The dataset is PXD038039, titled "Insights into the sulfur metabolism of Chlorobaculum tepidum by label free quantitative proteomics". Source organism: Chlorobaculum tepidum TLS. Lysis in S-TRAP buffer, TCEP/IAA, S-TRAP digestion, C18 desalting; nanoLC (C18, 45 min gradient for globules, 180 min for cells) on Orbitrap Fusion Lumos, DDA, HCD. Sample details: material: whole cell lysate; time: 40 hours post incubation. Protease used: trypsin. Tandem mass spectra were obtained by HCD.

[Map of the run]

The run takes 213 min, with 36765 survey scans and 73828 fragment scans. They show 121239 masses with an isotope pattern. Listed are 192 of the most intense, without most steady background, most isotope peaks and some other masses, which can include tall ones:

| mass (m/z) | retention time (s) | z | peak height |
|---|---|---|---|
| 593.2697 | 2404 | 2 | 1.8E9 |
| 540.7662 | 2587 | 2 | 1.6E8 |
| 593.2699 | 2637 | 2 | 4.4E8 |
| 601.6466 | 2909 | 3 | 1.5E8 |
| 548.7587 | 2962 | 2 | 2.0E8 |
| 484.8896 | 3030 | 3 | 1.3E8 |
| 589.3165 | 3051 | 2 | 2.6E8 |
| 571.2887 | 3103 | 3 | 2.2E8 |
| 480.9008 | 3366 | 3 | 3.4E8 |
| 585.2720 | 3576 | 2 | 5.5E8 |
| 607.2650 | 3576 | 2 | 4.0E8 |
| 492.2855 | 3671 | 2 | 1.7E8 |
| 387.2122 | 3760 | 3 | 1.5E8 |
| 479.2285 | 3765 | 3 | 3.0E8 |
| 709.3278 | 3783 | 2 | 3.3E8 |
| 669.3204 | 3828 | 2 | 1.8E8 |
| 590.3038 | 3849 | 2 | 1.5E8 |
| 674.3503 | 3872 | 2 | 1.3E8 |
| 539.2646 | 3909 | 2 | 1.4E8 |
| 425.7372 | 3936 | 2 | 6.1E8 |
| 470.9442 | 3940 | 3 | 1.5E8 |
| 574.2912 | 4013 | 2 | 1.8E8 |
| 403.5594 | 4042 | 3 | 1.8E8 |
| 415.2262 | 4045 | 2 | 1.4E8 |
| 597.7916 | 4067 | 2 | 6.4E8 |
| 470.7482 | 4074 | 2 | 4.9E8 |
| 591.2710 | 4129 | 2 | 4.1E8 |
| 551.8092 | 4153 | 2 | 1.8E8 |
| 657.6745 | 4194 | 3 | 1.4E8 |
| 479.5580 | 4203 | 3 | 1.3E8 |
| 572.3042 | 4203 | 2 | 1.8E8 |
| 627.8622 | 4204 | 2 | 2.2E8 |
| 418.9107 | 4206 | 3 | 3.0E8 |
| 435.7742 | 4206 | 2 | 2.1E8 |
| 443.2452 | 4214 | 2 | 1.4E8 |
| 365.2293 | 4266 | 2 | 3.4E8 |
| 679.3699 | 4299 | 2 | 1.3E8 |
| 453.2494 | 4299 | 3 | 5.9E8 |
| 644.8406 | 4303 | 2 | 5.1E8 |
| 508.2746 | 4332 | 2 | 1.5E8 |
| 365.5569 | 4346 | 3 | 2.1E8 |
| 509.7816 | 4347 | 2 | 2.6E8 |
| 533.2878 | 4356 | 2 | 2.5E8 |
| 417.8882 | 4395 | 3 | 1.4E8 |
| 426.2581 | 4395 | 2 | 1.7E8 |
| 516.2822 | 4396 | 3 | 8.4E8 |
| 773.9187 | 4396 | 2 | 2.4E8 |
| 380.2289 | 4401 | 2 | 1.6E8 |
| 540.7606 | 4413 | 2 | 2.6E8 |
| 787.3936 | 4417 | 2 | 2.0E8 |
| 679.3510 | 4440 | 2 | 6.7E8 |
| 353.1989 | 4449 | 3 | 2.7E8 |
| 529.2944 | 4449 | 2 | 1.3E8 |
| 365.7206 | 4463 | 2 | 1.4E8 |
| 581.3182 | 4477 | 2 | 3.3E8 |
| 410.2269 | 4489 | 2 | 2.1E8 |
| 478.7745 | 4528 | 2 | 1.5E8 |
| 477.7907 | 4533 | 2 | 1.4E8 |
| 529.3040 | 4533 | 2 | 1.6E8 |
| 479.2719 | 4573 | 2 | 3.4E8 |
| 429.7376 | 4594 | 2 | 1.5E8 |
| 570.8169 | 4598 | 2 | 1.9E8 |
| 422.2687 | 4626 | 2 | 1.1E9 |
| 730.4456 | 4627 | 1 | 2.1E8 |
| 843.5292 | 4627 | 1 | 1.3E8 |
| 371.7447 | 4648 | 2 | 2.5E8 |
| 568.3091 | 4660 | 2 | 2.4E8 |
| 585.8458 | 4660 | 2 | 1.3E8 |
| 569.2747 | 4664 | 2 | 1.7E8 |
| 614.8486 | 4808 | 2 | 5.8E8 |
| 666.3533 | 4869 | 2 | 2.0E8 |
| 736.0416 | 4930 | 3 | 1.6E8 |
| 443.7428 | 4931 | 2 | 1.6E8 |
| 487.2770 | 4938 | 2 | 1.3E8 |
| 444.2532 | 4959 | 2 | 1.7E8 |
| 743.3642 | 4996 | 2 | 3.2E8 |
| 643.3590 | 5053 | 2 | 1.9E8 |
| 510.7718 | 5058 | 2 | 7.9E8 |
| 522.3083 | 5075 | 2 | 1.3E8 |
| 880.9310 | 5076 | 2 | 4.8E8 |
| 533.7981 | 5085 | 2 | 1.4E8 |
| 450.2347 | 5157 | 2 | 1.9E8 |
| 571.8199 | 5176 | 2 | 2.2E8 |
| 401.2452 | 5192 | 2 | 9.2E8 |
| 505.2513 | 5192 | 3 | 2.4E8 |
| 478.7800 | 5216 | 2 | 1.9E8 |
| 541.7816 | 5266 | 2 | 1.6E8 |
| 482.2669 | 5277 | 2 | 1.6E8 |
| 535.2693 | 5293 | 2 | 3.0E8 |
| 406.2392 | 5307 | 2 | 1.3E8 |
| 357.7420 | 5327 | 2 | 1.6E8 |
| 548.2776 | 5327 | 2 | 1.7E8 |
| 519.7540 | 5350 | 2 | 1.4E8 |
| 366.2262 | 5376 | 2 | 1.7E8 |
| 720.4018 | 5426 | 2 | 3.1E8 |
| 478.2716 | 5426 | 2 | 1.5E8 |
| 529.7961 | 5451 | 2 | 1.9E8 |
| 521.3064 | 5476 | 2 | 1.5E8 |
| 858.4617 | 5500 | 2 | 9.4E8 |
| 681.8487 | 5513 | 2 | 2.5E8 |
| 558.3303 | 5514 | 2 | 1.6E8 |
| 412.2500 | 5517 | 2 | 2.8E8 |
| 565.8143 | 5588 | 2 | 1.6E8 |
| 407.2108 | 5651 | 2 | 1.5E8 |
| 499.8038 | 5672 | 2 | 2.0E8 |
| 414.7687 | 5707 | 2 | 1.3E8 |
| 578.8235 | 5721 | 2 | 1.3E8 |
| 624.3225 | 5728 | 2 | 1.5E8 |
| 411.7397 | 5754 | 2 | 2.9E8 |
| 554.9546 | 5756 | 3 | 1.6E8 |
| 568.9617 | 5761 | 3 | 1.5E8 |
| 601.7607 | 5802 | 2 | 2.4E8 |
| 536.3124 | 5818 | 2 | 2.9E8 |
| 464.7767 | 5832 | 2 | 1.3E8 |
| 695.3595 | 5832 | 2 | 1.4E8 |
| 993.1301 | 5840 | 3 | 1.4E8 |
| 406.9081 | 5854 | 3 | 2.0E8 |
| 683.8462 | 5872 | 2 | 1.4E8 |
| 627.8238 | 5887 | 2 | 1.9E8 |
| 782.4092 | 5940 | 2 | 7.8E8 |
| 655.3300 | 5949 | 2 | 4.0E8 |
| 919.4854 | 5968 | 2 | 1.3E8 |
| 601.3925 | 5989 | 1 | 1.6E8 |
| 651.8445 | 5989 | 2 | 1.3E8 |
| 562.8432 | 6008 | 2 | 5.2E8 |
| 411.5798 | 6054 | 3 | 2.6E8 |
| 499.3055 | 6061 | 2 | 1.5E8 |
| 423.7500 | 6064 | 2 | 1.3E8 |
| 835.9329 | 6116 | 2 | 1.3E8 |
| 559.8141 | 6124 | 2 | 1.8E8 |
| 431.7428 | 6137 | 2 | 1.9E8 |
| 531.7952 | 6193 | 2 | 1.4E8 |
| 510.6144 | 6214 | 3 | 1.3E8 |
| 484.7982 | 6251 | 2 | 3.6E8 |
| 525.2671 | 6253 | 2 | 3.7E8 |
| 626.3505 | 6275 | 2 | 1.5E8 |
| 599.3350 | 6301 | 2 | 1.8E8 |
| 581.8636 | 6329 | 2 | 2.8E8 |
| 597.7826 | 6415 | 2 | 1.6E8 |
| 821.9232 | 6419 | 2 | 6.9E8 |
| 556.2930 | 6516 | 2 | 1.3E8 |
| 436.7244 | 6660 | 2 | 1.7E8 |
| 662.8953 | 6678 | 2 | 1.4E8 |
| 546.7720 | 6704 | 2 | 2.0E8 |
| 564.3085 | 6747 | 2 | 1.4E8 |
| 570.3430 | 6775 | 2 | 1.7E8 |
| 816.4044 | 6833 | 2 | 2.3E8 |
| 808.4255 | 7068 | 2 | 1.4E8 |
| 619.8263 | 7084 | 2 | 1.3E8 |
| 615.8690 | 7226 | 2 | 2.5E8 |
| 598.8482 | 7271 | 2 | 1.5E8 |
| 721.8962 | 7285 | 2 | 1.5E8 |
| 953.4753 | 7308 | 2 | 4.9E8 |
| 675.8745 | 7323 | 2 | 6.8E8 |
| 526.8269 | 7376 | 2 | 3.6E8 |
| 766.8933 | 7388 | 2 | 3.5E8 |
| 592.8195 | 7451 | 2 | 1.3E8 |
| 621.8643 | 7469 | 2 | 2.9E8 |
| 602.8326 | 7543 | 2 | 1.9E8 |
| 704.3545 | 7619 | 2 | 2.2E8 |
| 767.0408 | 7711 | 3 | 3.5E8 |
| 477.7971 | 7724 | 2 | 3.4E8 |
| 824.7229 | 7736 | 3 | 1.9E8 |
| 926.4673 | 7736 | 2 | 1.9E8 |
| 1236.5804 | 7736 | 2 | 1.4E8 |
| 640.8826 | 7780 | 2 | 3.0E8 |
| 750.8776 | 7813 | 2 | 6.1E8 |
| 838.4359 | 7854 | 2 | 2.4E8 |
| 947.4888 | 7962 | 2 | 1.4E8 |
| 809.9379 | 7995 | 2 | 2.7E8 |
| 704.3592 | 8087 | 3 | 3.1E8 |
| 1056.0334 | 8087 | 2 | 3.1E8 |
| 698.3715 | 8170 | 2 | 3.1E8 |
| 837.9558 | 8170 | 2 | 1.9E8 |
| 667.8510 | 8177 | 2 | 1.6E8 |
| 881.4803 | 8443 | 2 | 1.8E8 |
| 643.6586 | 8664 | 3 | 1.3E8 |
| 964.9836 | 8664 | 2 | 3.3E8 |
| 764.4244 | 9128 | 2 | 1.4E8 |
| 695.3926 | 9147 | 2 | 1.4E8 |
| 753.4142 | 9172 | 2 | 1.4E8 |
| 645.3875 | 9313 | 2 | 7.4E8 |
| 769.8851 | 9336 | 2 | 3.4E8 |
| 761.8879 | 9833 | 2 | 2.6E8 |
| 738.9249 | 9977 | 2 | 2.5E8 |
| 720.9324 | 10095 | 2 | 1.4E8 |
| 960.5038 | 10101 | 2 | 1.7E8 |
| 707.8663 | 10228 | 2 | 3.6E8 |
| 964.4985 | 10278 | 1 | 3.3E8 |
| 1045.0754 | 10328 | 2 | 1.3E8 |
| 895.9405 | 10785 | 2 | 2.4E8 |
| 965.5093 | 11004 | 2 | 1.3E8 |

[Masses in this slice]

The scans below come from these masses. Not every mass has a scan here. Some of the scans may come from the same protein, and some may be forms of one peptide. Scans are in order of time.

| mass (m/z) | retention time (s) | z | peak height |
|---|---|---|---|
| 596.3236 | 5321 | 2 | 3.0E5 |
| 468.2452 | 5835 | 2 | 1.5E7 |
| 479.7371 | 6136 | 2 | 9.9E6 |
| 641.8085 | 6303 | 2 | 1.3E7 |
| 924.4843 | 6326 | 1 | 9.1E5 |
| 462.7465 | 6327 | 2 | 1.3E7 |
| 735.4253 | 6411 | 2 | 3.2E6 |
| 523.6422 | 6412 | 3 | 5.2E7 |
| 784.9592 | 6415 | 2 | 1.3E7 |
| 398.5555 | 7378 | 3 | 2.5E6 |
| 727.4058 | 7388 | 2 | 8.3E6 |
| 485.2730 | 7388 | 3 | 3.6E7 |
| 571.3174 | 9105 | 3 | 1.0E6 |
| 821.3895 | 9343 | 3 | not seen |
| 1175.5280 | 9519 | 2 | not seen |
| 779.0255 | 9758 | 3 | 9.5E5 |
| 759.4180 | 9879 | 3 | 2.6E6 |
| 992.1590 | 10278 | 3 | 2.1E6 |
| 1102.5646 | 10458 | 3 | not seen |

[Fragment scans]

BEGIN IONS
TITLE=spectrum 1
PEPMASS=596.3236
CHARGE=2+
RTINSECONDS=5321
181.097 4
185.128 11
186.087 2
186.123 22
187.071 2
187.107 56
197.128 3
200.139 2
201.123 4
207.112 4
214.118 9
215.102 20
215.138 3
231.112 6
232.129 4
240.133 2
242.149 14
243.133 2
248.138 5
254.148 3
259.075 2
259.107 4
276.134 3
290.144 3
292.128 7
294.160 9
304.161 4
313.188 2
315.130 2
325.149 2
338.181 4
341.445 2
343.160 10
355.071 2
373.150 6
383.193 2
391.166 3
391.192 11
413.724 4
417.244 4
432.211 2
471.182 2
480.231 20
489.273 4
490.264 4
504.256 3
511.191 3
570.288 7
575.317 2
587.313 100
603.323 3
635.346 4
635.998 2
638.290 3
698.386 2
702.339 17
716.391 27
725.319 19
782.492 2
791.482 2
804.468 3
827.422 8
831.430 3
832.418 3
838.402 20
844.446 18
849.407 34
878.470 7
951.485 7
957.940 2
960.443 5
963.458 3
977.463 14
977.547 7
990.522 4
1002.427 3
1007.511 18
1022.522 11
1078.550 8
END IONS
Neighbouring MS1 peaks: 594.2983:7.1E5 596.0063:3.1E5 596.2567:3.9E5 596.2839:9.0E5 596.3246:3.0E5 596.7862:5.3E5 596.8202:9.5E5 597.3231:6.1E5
Peak labels: 304.161 is y2; 417.244 is y3; 716.391 is y6; 844.446 is y7; 1007.511 is y8; 504.256 is y8^2; 1078.550 is y9; 185.128 is b2; 698.386 is y6-H2O; 827.422 is y7-NH3; 413.724 is y7-H2O^2; 587.313 is precursor-H2O^2; 315.130 is int QEG
Best match: LAYQEGLIER
ID confidence: 0.99
Probable second peptide in the scan: DVQFDPVTDR (2+, m/z 596.29): 215.102 is b2; 290.144 is y2; 343.160 is b3; 391.192 is y3; 702.339 is y6; 849.407 is y7; 977.463 is y8

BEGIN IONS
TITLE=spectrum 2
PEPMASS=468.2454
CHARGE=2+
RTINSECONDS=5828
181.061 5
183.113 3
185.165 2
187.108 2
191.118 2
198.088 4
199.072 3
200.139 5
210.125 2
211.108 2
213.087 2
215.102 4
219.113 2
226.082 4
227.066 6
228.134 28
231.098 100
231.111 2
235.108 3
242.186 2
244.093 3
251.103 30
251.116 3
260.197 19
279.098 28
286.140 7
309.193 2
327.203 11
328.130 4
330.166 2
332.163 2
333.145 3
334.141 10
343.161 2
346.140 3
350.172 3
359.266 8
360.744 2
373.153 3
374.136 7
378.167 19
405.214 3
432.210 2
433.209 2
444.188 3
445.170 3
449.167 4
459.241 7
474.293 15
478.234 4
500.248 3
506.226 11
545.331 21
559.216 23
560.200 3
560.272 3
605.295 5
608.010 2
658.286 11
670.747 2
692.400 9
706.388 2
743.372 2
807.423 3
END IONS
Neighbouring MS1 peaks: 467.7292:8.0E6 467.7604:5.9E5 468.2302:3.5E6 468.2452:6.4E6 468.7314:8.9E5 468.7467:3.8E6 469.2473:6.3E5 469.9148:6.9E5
Peak labels: 260.197 is y2; 359.266 is y3; 474.293 is y4; 545.331 is y5; 692.400 is y6; 807.423 is y7; 244.093 is b2; 242.186 is y2-H2O; 226.082 is b2-H2O; 227.066 is b2-NH3; 373.153 is b3-H2O; 374.136 is b3-NH3; 444.188 is b4-H2O; 445.170 is b4-NH3; 559.216 is b5-H2O; 560.200 is b5-NH3; 658.286 is b6-H2O; 459.241 is precursor-H2O^2; 286.140 is int ADV; 334.141 is int DFA; 433.209 is int FADV; 449.167 is int DFAD
Best match: QDFADVLK
ID confidence: 0.99
Probable second peptide in the scan: DYVQVVPD (2+, m/z 467.73): 231.098 is y2; 279.098 is b2; 330.166 is y3; 378.167 is b3; 506.226 is b4; 605.295 is b5

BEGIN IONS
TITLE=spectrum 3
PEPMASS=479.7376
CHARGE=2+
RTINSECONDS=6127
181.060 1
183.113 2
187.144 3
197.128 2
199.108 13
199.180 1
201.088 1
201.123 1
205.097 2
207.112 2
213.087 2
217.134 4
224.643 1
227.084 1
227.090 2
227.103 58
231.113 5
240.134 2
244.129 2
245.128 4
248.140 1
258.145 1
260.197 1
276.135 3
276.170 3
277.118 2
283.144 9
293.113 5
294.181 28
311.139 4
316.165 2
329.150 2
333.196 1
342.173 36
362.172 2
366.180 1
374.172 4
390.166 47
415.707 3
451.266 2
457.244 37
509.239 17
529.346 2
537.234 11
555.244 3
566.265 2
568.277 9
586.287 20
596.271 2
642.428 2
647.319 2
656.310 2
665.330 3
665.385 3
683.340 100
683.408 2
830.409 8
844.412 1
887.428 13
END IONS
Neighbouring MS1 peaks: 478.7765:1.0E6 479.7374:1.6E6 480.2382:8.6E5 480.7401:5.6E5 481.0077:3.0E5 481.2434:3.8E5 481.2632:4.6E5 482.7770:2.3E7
Peak labels: 294.181 is y2; 457.244 is y3; 586.287 is y4; 683.340 is y5; 342.173 is y5^2; 830.409 is y6; 415.707 is y6^2; 887.428 is y7; 276.135 is b3; 276.170 is y2-H2O; 568.277 is y4-H2O; 665.330 is y5-H2O; 248.140 is a3; 199.108 is int PE-CO; 205.097 is int GF; 217.134 is int FP-CO; 227.103 is int PE; 245.128 is int FP; 283.144 is int YF-CO; 293.113 is int EY; 311.139 is int YF; 374.172 is int FPE; 390.166 is int PEY; 537.234 is int FPEY
Best match: AGFPEYFK
ID confidence: 0.99

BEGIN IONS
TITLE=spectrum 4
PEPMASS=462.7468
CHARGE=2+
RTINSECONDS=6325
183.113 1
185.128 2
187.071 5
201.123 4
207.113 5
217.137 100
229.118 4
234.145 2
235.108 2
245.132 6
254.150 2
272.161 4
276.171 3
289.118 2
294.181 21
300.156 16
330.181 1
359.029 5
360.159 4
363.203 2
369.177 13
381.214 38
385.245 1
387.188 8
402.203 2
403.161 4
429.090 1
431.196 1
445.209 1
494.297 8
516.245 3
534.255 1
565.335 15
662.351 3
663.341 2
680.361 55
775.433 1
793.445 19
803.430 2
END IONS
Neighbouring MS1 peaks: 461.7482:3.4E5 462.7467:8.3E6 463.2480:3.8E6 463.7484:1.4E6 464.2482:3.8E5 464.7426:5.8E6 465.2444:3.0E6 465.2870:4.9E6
Peak labels: 294.181 is y2; 381.214 is y3; 494.297 is y4; 565.335 is y5; 680.361 is y6; 793.445 is y7; 245.132 is b2; 360.159 is b3; 431.196 is b4; 276.171 is y2-H2O; 363.203 is y3-H2O; 662.351 is y6-H2O; 663.341 is y6-NH3; 775.433 is y7-H2O; 217.137 is a2; 183.113 is int IS-H2O; 185.128 is int AI; 187.071 is int DA; 201.123 is int IS; 207.113 is int SF-CO; 229.118 is int ID; 235.108 is int SF; 254.150 is int AIS-H2O; 272.161 is int AIS; 300.156 is int IDA; 387.188 is int DAIS
Best match: MIDAISFK
ID confidence: 0.99

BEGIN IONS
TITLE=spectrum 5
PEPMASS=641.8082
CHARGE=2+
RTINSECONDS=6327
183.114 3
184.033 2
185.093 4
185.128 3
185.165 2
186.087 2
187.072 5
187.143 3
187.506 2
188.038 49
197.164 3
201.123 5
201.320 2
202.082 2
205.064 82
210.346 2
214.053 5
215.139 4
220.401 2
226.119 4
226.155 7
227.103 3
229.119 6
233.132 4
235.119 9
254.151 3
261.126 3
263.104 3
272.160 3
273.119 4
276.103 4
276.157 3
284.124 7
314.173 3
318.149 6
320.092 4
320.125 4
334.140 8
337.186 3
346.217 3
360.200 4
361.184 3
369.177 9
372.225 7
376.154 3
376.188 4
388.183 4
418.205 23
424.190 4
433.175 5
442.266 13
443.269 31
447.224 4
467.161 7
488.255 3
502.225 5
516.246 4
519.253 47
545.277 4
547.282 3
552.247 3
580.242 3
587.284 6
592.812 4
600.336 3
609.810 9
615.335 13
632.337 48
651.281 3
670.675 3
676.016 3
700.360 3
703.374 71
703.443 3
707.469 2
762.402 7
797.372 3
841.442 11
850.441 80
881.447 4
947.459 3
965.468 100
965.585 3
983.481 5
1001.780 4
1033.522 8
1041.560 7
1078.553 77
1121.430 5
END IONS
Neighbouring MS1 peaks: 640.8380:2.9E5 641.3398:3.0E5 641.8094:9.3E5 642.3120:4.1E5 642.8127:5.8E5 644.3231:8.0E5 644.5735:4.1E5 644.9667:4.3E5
Peak labels: 361.184 is y3; 418.205 is y4; 519.253 is y5; 632.337 is y6; 703.374 is y7; 850.441 is y8; 965.468 is y9; 1078.553 is y10; 205.064 is b2; 318.149 is b3; 433.175 is b4; 580.242 is b5; 651.281 is b6; 273.119 is y2-NH3; 502.225 is y5-NH3; 947.459 is y9-H2O; 254.151 is b3-CH4SO; 369.177 is b4-CH4SO; 516.246 is b5-CH4SO; 587.284 is b6-CH4SO; 552.247 is a5; 609.810 is precursor-CH4SO^2; 185.128 is int AI; 187.072 is int AD; 187.143 is int IT-CO; 201.123 is int ID-CO; 215.139 is int IT; 229.119 is int ID; 233.132 is int M[Oxidation]I-CO; 261.126 is int M[Oxidation]I; 263.104 is int DF; 272.160 is int ITG; 334.140 is int DFA; 376.154 is int M[Oxidation]ID; 376.188 is int IDF; 447.224 is int IDFA
Best match: GM[Oxidation]IDFAITGADR
ID confidence: 0.99

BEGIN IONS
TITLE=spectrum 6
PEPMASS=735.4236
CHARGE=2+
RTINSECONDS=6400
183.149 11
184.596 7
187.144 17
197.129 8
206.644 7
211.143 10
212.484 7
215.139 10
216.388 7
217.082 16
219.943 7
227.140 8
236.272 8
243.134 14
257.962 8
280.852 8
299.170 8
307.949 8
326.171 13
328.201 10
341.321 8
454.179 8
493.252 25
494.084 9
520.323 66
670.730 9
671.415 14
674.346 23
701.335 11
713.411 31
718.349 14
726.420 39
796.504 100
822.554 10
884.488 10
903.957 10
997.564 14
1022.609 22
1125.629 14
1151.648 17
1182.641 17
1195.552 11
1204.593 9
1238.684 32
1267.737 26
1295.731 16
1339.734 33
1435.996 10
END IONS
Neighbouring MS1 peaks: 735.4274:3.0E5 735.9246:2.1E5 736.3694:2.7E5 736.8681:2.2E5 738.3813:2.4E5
Peak labels: 796.504 is y7; 520.323 is y9^2; 215.139 is b2; 674.346 is b6; 884.488 is b8; 997.564 is b9; 1125.629 is b10; 1182.641 is b11; 1295.731 is b12; 328.201 is y3-NH3; 1022.609 is y9-NH3; 1151.648 is y10-NH3; 1238.684 is y11-NH3; 1339.734 is y12-NH3; 197.129 is b2-H2O; 187.144 is a2; 1267.737 is a12; 726.420 is precursor-H2O^2; 183.149 is int PL-CO; 211.143 is int PL; 217.082 is int SE; 299.170 is int LQG
Best match: ITSESRPLLQGLR
ID confidence: 0.99

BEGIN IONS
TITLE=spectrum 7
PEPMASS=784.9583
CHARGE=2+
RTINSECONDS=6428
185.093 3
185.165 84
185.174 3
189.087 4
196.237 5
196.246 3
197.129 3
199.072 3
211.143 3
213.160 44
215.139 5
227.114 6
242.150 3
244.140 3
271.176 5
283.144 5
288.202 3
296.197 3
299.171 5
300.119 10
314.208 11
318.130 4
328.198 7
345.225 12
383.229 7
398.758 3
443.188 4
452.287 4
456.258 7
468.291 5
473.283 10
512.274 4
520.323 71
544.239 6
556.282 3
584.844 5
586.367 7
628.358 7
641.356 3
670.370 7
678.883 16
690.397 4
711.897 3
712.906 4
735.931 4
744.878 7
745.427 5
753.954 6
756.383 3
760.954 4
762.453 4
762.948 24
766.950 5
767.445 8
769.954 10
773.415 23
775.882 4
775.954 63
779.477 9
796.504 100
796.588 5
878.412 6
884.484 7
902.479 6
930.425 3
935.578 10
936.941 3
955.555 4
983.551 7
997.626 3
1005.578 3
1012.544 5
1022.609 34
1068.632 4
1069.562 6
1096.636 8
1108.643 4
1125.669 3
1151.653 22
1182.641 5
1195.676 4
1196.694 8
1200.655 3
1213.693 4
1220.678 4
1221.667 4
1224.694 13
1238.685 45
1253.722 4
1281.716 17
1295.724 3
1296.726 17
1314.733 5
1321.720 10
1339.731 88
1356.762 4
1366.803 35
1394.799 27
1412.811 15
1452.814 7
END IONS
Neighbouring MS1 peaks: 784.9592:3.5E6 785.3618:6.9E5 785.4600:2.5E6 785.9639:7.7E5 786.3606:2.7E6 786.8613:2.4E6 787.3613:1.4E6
Compared with scan 6, the neutral mass is about 99.07 Da heavier. Shared peaks include that scan's y7 and y9^2. Moved by the same mass: scan 6's b2 to 314.208 (b3 here), b6 to 773.415 (b7 here), b8 to 983.551 (b9 here), b9 to 1096.636 (b10 here), b10 to 1224.694 (b11 here).
Peak labels: 288.202 is y2; 345.225 is y3; 473.283 is y4; 586.367 is y5; 796.504 is y7; 398.758 is y7^2; 520.323 is y9^2; 584.844 is y10^2; 628.358 is y11^2; 1356.762 is y12; 678.883 is y12^2; 213.160 is b2; 314.208 is b3; 773.415 is b7; 983.551 is b9; 1096.636 is b10; 1224.694 is b11; 1281.716 is b12; 641.356 is b12^2; 1394.799 is b13; 271.176 is y2-NH3; 328.198 is y3-NH3; 456.258 is y4-NH3; 779.477 is y7-NH3; 935.578 is y8-NH3; 468.291 is y8-NH3^2; 1022.609 is y9-NH3; 1151.653 is y10-NH3; 1238.685 is y11-NH3; 1339.731 is y12-NH3; 670.370 is y12-NH3^2; 1452.814 is y13-NH3; 296.197 is b3-H2O; 383.229 is b4-H2O; 512.274 is b5-H2O; 756.383 is b7-NH3; 185.165 is a2; 955.555 is a9; 1196.694 is a11; 1253.722 is a12; 1366.803 is a13; 775.954 is precursor-H2O^2; 189.087 is int TS; 197.129 is int IT-H2O; 211.143 is int PL; 215.139 is int IT; 242.150 is int LQ; 244.140 is int SR; 299.171 is int LQG; 300.119 is int TSE-H2O; 318.130 is int TSE; 452.287 is int PLLQ
Best match: VITSESRPLLQGLR
ID confidence: 0.99

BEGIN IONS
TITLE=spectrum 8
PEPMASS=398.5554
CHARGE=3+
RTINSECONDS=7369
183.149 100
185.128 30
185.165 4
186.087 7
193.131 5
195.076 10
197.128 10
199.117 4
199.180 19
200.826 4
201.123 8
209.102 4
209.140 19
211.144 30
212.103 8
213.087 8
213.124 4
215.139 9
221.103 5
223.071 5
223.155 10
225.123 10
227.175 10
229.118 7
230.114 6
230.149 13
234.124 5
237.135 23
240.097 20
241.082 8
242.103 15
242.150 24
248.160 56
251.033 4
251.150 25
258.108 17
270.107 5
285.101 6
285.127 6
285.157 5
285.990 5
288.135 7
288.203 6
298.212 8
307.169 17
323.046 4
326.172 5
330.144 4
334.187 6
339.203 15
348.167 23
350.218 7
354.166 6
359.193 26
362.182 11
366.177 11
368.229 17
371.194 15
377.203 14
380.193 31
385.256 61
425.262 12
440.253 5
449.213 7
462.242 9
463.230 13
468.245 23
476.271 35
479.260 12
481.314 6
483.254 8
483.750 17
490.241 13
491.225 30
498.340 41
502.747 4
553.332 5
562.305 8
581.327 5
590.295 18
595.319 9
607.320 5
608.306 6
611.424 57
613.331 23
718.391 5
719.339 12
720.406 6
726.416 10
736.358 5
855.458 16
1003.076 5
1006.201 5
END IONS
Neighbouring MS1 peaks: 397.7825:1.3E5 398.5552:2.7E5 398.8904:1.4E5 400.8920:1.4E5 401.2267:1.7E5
Peak labels: 248.160 is y2; 377.203 is y3; 476.271 is y4; 613.331 is y5; 307.169 is y5^2; 726.416 is y6; 855.458 is y7; 211.144 is b2; 339.203 is b3; 468.245 is b4; 581.327 is b5; 718.391 is b6; 230.149 is y2-H2O; 359.193 is y3-H2O; 595.319 is y5-H2O; 483.254 is y8-H2O^2; 483.750 is y8-NH3^2; 193.131 is b2-H2O; 183.149 is a2; 440.253 is a4; 553.332 is a5; 348.167 is int HVE-H2O; 350.218 is int IHV; 362.182 is int EIH-H2O; 366.177 is int HVE; 371.194 is int LQE; 380.193 is int EIH; 479.260 is int EIHV
Best match: PLQEIHVETK
ID confidence: 0.99

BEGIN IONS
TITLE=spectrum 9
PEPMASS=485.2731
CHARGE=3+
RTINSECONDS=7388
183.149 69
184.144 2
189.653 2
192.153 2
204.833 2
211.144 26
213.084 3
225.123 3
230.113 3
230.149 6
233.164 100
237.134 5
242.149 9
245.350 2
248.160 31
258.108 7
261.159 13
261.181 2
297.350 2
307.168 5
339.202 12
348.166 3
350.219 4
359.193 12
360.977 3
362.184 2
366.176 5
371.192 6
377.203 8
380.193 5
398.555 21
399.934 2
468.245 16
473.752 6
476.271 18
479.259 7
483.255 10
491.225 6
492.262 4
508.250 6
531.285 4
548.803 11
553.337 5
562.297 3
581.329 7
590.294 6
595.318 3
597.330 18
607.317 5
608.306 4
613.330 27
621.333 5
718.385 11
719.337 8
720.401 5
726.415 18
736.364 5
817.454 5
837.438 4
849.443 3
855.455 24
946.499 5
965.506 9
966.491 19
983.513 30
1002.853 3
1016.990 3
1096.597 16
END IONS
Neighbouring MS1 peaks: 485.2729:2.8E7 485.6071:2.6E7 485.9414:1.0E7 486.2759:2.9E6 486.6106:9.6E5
Compared with scan 8, the neutral mass is about 260.15 Da heavier. Shared peaks include scan 8's y2, y3, y4, y5, y5^2, y6 and y7.
Peak labels: 248.160 is y2; 377.203 is y3; 476.271 is y4; 613.330 is y5; 307.168 is y5^2; 726.415 is y6; 855.455 is y7; 983.513 is y8; 492.262 is y8^2; 1096.597 is y9; 548.803 is y9^2; 597.330 is y10^2; 398.555 is y10^3; 261.159 is b2; 230.149 is y2-H2O; 359.193 is y3-H2O; 595.318 is y5-H2O; 837.438 is y7-H2O; 965.506 is y8-H2O; 966.491 is y8-NH3; 483.255 is y8-H2O^2; 233.164 is a2; 183.149 is int LP-CO; 211.144 is int LP; 230.113 is int QE-CO; 237.134 is int HV; 242.149 is int LQ; 258.108 is int QE; 339.202 is int PLQ; 348.166 is int HVE-H2O; 350.219 is int IHV; 362.184 is int EIH-H2O; 366.176 is int HVE; 371.192 is int LQE; 380.193 is int EIH; 468.245 is int PLQE; 479.259 is int EIHV; 508.250 is int QEIH; 581.329 is int PLQEI; 718.385 is int PLQEIH
Best match: FLPLQEIHVETK
ID confidence: 0.99

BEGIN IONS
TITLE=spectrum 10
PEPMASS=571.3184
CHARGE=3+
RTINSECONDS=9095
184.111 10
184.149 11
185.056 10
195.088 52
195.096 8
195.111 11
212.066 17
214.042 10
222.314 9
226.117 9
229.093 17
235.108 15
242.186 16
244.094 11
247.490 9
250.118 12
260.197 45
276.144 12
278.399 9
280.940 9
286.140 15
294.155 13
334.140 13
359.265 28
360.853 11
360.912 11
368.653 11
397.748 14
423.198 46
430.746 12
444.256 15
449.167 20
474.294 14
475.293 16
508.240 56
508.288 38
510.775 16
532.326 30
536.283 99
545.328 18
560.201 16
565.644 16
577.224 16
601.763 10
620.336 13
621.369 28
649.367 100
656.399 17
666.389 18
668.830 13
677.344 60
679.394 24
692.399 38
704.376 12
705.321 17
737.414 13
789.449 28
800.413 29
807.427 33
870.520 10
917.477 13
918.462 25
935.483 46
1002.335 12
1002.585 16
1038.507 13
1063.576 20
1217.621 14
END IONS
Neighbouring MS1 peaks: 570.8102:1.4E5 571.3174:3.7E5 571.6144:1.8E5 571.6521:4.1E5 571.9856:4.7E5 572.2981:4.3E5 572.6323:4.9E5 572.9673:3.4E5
Relative to scan 2, the neutral mass is about 776.46 Da heavier. Shared peaks include that scan's y2, y3, y4, y5, y6 and y7.
Peak labels: 260.197 is y2; 359.265 is y3; 474.294 is y4; 545.328 is y5; 692.399 is y6; 807.427 is y7; 935.483 is y8; 1063.576 is y9; 195.088 is b2; 294.155 is b3; 423.198 is b4; 536.283 is b5; 649.367 is b6; 510.775 is b9^2; 677.344 is b12^2; 242.186 is y2-H2O; 917.477 is y8-H2O; 918.462 is y8-NH3; 276.144 is b3-H2O; 444.256 is b8-H2O^2; 668.830 is b12-NH3^2; 508.288 is a5; 621.369 is a6; 565.644 is precursor-NH3^3; 244.094 is int QD; 286.140 is int GVE; 334.140 is int DFA; 449.167 is int DFAD
Best match: HGVELLKQDFADVLK
ID confidence: 0.99

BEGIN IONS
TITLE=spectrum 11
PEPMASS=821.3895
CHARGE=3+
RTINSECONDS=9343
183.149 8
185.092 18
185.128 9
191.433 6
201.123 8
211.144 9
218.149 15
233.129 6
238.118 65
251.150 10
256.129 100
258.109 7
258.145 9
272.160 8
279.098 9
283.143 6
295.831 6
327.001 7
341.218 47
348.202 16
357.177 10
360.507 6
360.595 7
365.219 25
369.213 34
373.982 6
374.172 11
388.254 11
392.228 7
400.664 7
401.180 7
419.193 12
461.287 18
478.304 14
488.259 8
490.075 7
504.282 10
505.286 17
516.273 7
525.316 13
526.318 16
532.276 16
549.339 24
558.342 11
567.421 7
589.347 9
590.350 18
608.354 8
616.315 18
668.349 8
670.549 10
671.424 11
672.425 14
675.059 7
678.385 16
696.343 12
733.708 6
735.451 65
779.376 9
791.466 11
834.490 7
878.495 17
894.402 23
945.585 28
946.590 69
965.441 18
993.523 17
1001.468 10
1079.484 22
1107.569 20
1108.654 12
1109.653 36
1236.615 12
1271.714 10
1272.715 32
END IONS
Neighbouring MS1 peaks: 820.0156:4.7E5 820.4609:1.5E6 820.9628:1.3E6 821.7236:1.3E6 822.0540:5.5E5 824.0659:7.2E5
Peak labels: 218.149 is y2; 365.219 is y3; 478.304 is y4; 549.339 is y5; 678.385 is y6; 791.466 is y7; 878.495 is y8; 993.523 is y9; 1107.569 is y10; 1236.615 is y11; 616.315 is b5; 779.376 is b6; 894.402 is b7; 965.441 is b8; 1079.484 is b9; 201.123 is y2-NH3; 488.259 is y9-H2O^2; 357.177 is int QEV
Best match: KMQEVYDANFENDSLEALFAK
ID confidence: 0.99

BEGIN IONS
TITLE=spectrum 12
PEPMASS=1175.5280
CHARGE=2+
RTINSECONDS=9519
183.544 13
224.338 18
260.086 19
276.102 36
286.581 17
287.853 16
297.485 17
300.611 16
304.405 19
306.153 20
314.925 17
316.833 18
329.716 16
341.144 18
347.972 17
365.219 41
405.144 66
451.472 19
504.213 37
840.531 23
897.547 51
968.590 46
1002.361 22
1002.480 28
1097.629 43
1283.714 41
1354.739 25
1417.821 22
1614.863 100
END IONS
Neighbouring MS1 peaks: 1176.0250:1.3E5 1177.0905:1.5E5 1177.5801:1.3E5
Peak labels: 365.219 is y3; 276.102 is b2; 405.144 is b3; 504.213 is b4; 341.144 is b3-CH4SO
Best match: M[Oxidation]QEVYDANFENDSLEALFAK
ID confidence: 0.60
Runners-up: another sequence or form (confidence 0.40)

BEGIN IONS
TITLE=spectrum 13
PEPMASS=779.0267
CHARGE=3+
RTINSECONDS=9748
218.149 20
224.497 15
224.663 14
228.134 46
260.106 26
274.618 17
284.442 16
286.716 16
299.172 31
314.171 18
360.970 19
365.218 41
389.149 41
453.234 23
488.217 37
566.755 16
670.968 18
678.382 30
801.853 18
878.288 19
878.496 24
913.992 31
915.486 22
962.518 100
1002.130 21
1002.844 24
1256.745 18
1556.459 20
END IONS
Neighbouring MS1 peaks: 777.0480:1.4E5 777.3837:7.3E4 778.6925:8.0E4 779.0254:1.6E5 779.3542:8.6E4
Peak labels: 218.149 is y2; 365.218 is y3; 678.382 is y6; 878.496 is y8; 260.106 is b2; 389.149 is b3; 488.217 is b4; 314.171 is int LEA
Best match: MQEVYDANFENDSLEALFAK with an M+1 precursor
ID confidence: 0.90

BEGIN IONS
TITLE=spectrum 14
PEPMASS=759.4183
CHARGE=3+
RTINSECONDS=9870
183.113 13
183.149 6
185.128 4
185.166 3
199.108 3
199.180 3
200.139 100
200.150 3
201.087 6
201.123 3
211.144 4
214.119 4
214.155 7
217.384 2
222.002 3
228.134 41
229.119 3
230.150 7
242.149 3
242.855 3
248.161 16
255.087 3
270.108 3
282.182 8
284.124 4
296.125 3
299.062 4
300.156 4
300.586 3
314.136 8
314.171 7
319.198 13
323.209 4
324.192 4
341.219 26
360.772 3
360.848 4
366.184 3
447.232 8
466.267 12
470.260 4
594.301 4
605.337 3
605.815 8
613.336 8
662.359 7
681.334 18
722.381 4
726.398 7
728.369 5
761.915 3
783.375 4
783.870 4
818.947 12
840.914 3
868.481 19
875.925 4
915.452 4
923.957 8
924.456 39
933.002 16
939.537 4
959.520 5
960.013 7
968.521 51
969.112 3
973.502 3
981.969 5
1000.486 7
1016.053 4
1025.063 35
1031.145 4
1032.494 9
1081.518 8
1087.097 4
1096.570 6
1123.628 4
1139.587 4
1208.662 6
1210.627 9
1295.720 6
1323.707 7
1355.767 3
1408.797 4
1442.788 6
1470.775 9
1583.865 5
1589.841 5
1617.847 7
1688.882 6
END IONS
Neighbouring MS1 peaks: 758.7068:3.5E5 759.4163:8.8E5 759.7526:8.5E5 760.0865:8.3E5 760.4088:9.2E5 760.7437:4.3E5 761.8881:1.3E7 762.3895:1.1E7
Peak labels: 248.161 is y2; 319.198 is y3; 466.267 is y4; 613.336 is y5; 939.537 is y8; 1208.662 is y11; 726.398 is y13^2; 761.915 is y14^2; 818.947 is y15^2; 868.481 is y16^2; 933.002 is y17^2; 968.521 is y18^2; 1025.063 is y19^2; 228.134 is b2; 341.219 is b3; 230.150 is y2-H2O; 959.520 is y18-H2O^2; 960.013 is y18-NH3^2; 1016.053 is y19-H2O^2; 323.209 is b3-H2O; 324.192 is b3-NH3; 200.139 is a2; 185.128 is int IA; 199.108 is int PT; 201.087 is int AE; 201.123 is int EV-CO; 214.119 is int VN; 229.119 is int EV; 300.156 is int AEV; 314.171 is int IAE; 366.184 is int FFA
Best match: NLIAEVNASRPTAVNLFFATK
ID confidence: 0.99

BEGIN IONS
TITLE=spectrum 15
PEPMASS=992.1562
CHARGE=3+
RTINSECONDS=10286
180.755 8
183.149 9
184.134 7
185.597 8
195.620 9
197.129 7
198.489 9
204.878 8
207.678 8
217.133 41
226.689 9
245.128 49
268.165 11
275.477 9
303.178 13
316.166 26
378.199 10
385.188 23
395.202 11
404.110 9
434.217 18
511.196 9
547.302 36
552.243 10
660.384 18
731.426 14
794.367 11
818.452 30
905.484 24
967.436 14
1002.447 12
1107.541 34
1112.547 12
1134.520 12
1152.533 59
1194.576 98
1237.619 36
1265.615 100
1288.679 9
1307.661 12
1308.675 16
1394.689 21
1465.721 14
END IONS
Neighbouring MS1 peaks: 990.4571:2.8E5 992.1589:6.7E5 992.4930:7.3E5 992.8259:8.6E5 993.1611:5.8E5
Peak labels: 303.178 is y2; 434.217 is y3; 547.302 is y4; 660.384 is y5; 731.426 is y6; 818.452 is y7; 905.484 is y8; 1107.541 is y10; 1194.576 is y11; 1307.661 is y12; 1394.689 is y13; 1465.721 is y14; 1152.533 is b10; 1265.615 is b11; 197.129 is b2-H2O; 268.165 is b3-H2O; 1134.520 is b10-H2O; 1237.619 is a11; 217.133 is int PF-CO; 245.128 is int PF; 316.166 is int PFA; 1308.675 is y12 M+1
Best match: LTAWELEHDGIPFASISDSSSAILMQR
ID confidence: 0.99

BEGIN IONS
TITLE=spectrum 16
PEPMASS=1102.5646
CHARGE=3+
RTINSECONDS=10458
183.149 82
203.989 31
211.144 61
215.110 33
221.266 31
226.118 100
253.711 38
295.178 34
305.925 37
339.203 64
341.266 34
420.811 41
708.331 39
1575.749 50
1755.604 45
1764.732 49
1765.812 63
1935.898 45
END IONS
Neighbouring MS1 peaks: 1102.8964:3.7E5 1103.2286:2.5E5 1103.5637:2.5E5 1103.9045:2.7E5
Peak labels: 1765.812 is y15; 1935.898 is y17; 226.118 is b3; 339.203 is b4
Best match: GAPLIGASAGYTVVLGINEYTGDKAGFPEYFK
ID confidence: 0.60
Runners-up: another sequence or form (confidence 0.40)

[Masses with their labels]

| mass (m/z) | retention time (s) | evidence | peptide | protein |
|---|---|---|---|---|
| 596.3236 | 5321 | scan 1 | LAYQEGLIER | mtnA |
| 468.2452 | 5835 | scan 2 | QDFADVLK | mtnA |
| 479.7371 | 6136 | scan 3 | AGFPEYFK | mtnA |
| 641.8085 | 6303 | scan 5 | GM[Oxidation]IDFAITGADR | mtnA |
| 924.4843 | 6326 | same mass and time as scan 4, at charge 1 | MIDAISFK | mtnA |
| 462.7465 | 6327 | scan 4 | MIDAISFK | mtnA |
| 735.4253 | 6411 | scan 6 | ITSESRPLLQGLR | mtnA |
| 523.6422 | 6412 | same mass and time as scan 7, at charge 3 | VITSESRPLLQGLR | mtnA |
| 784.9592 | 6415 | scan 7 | VITSESRPLLQGLR | mtnA |
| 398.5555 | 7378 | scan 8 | PLQEIHVETK | mtnA |
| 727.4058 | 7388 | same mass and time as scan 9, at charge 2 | FLPLQEIHVETK | mtnA |
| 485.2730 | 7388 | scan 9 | FLPLQEIHVETK | mtnA |
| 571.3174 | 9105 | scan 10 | HGVELLKQDFADVLK | mtnA |
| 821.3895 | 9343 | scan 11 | KMQEVYDANFENDSLEALFAK | mtnA |
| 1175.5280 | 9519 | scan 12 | M[Oxidation]QEVYDANFENDSLEALFAK (uncertain) | mtnA, if the peptide is right |
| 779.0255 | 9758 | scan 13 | MQEVYDANFENDSLEALFAK with an M+1 precursor | mtnA |
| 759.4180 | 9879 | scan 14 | NLIAEVNASRPTAVNLFFATK | mtnA |
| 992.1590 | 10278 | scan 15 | LTAWELEHDGIPFASISDSSSAILMQR | mtnA |
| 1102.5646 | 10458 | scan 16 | GAPLIGASAGYTVVLGINEYTGDKAGFPEYFK (uncertain) | mtnA, if the peptide is right |

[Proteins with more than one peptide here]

- Scans 1, 2, 3, 4, 5, 6, 7, 8, 9, 10, 11, 13, 14 and 15: 14 peptides of Methylthioribose-1-phosphate isomerase (mtnA, Q8KBH1). These scans cover residues 1-8, 19-30, 70-119, 141-155 and 184-246 of its 354 residues. Scans 12 and 16 may belong here too.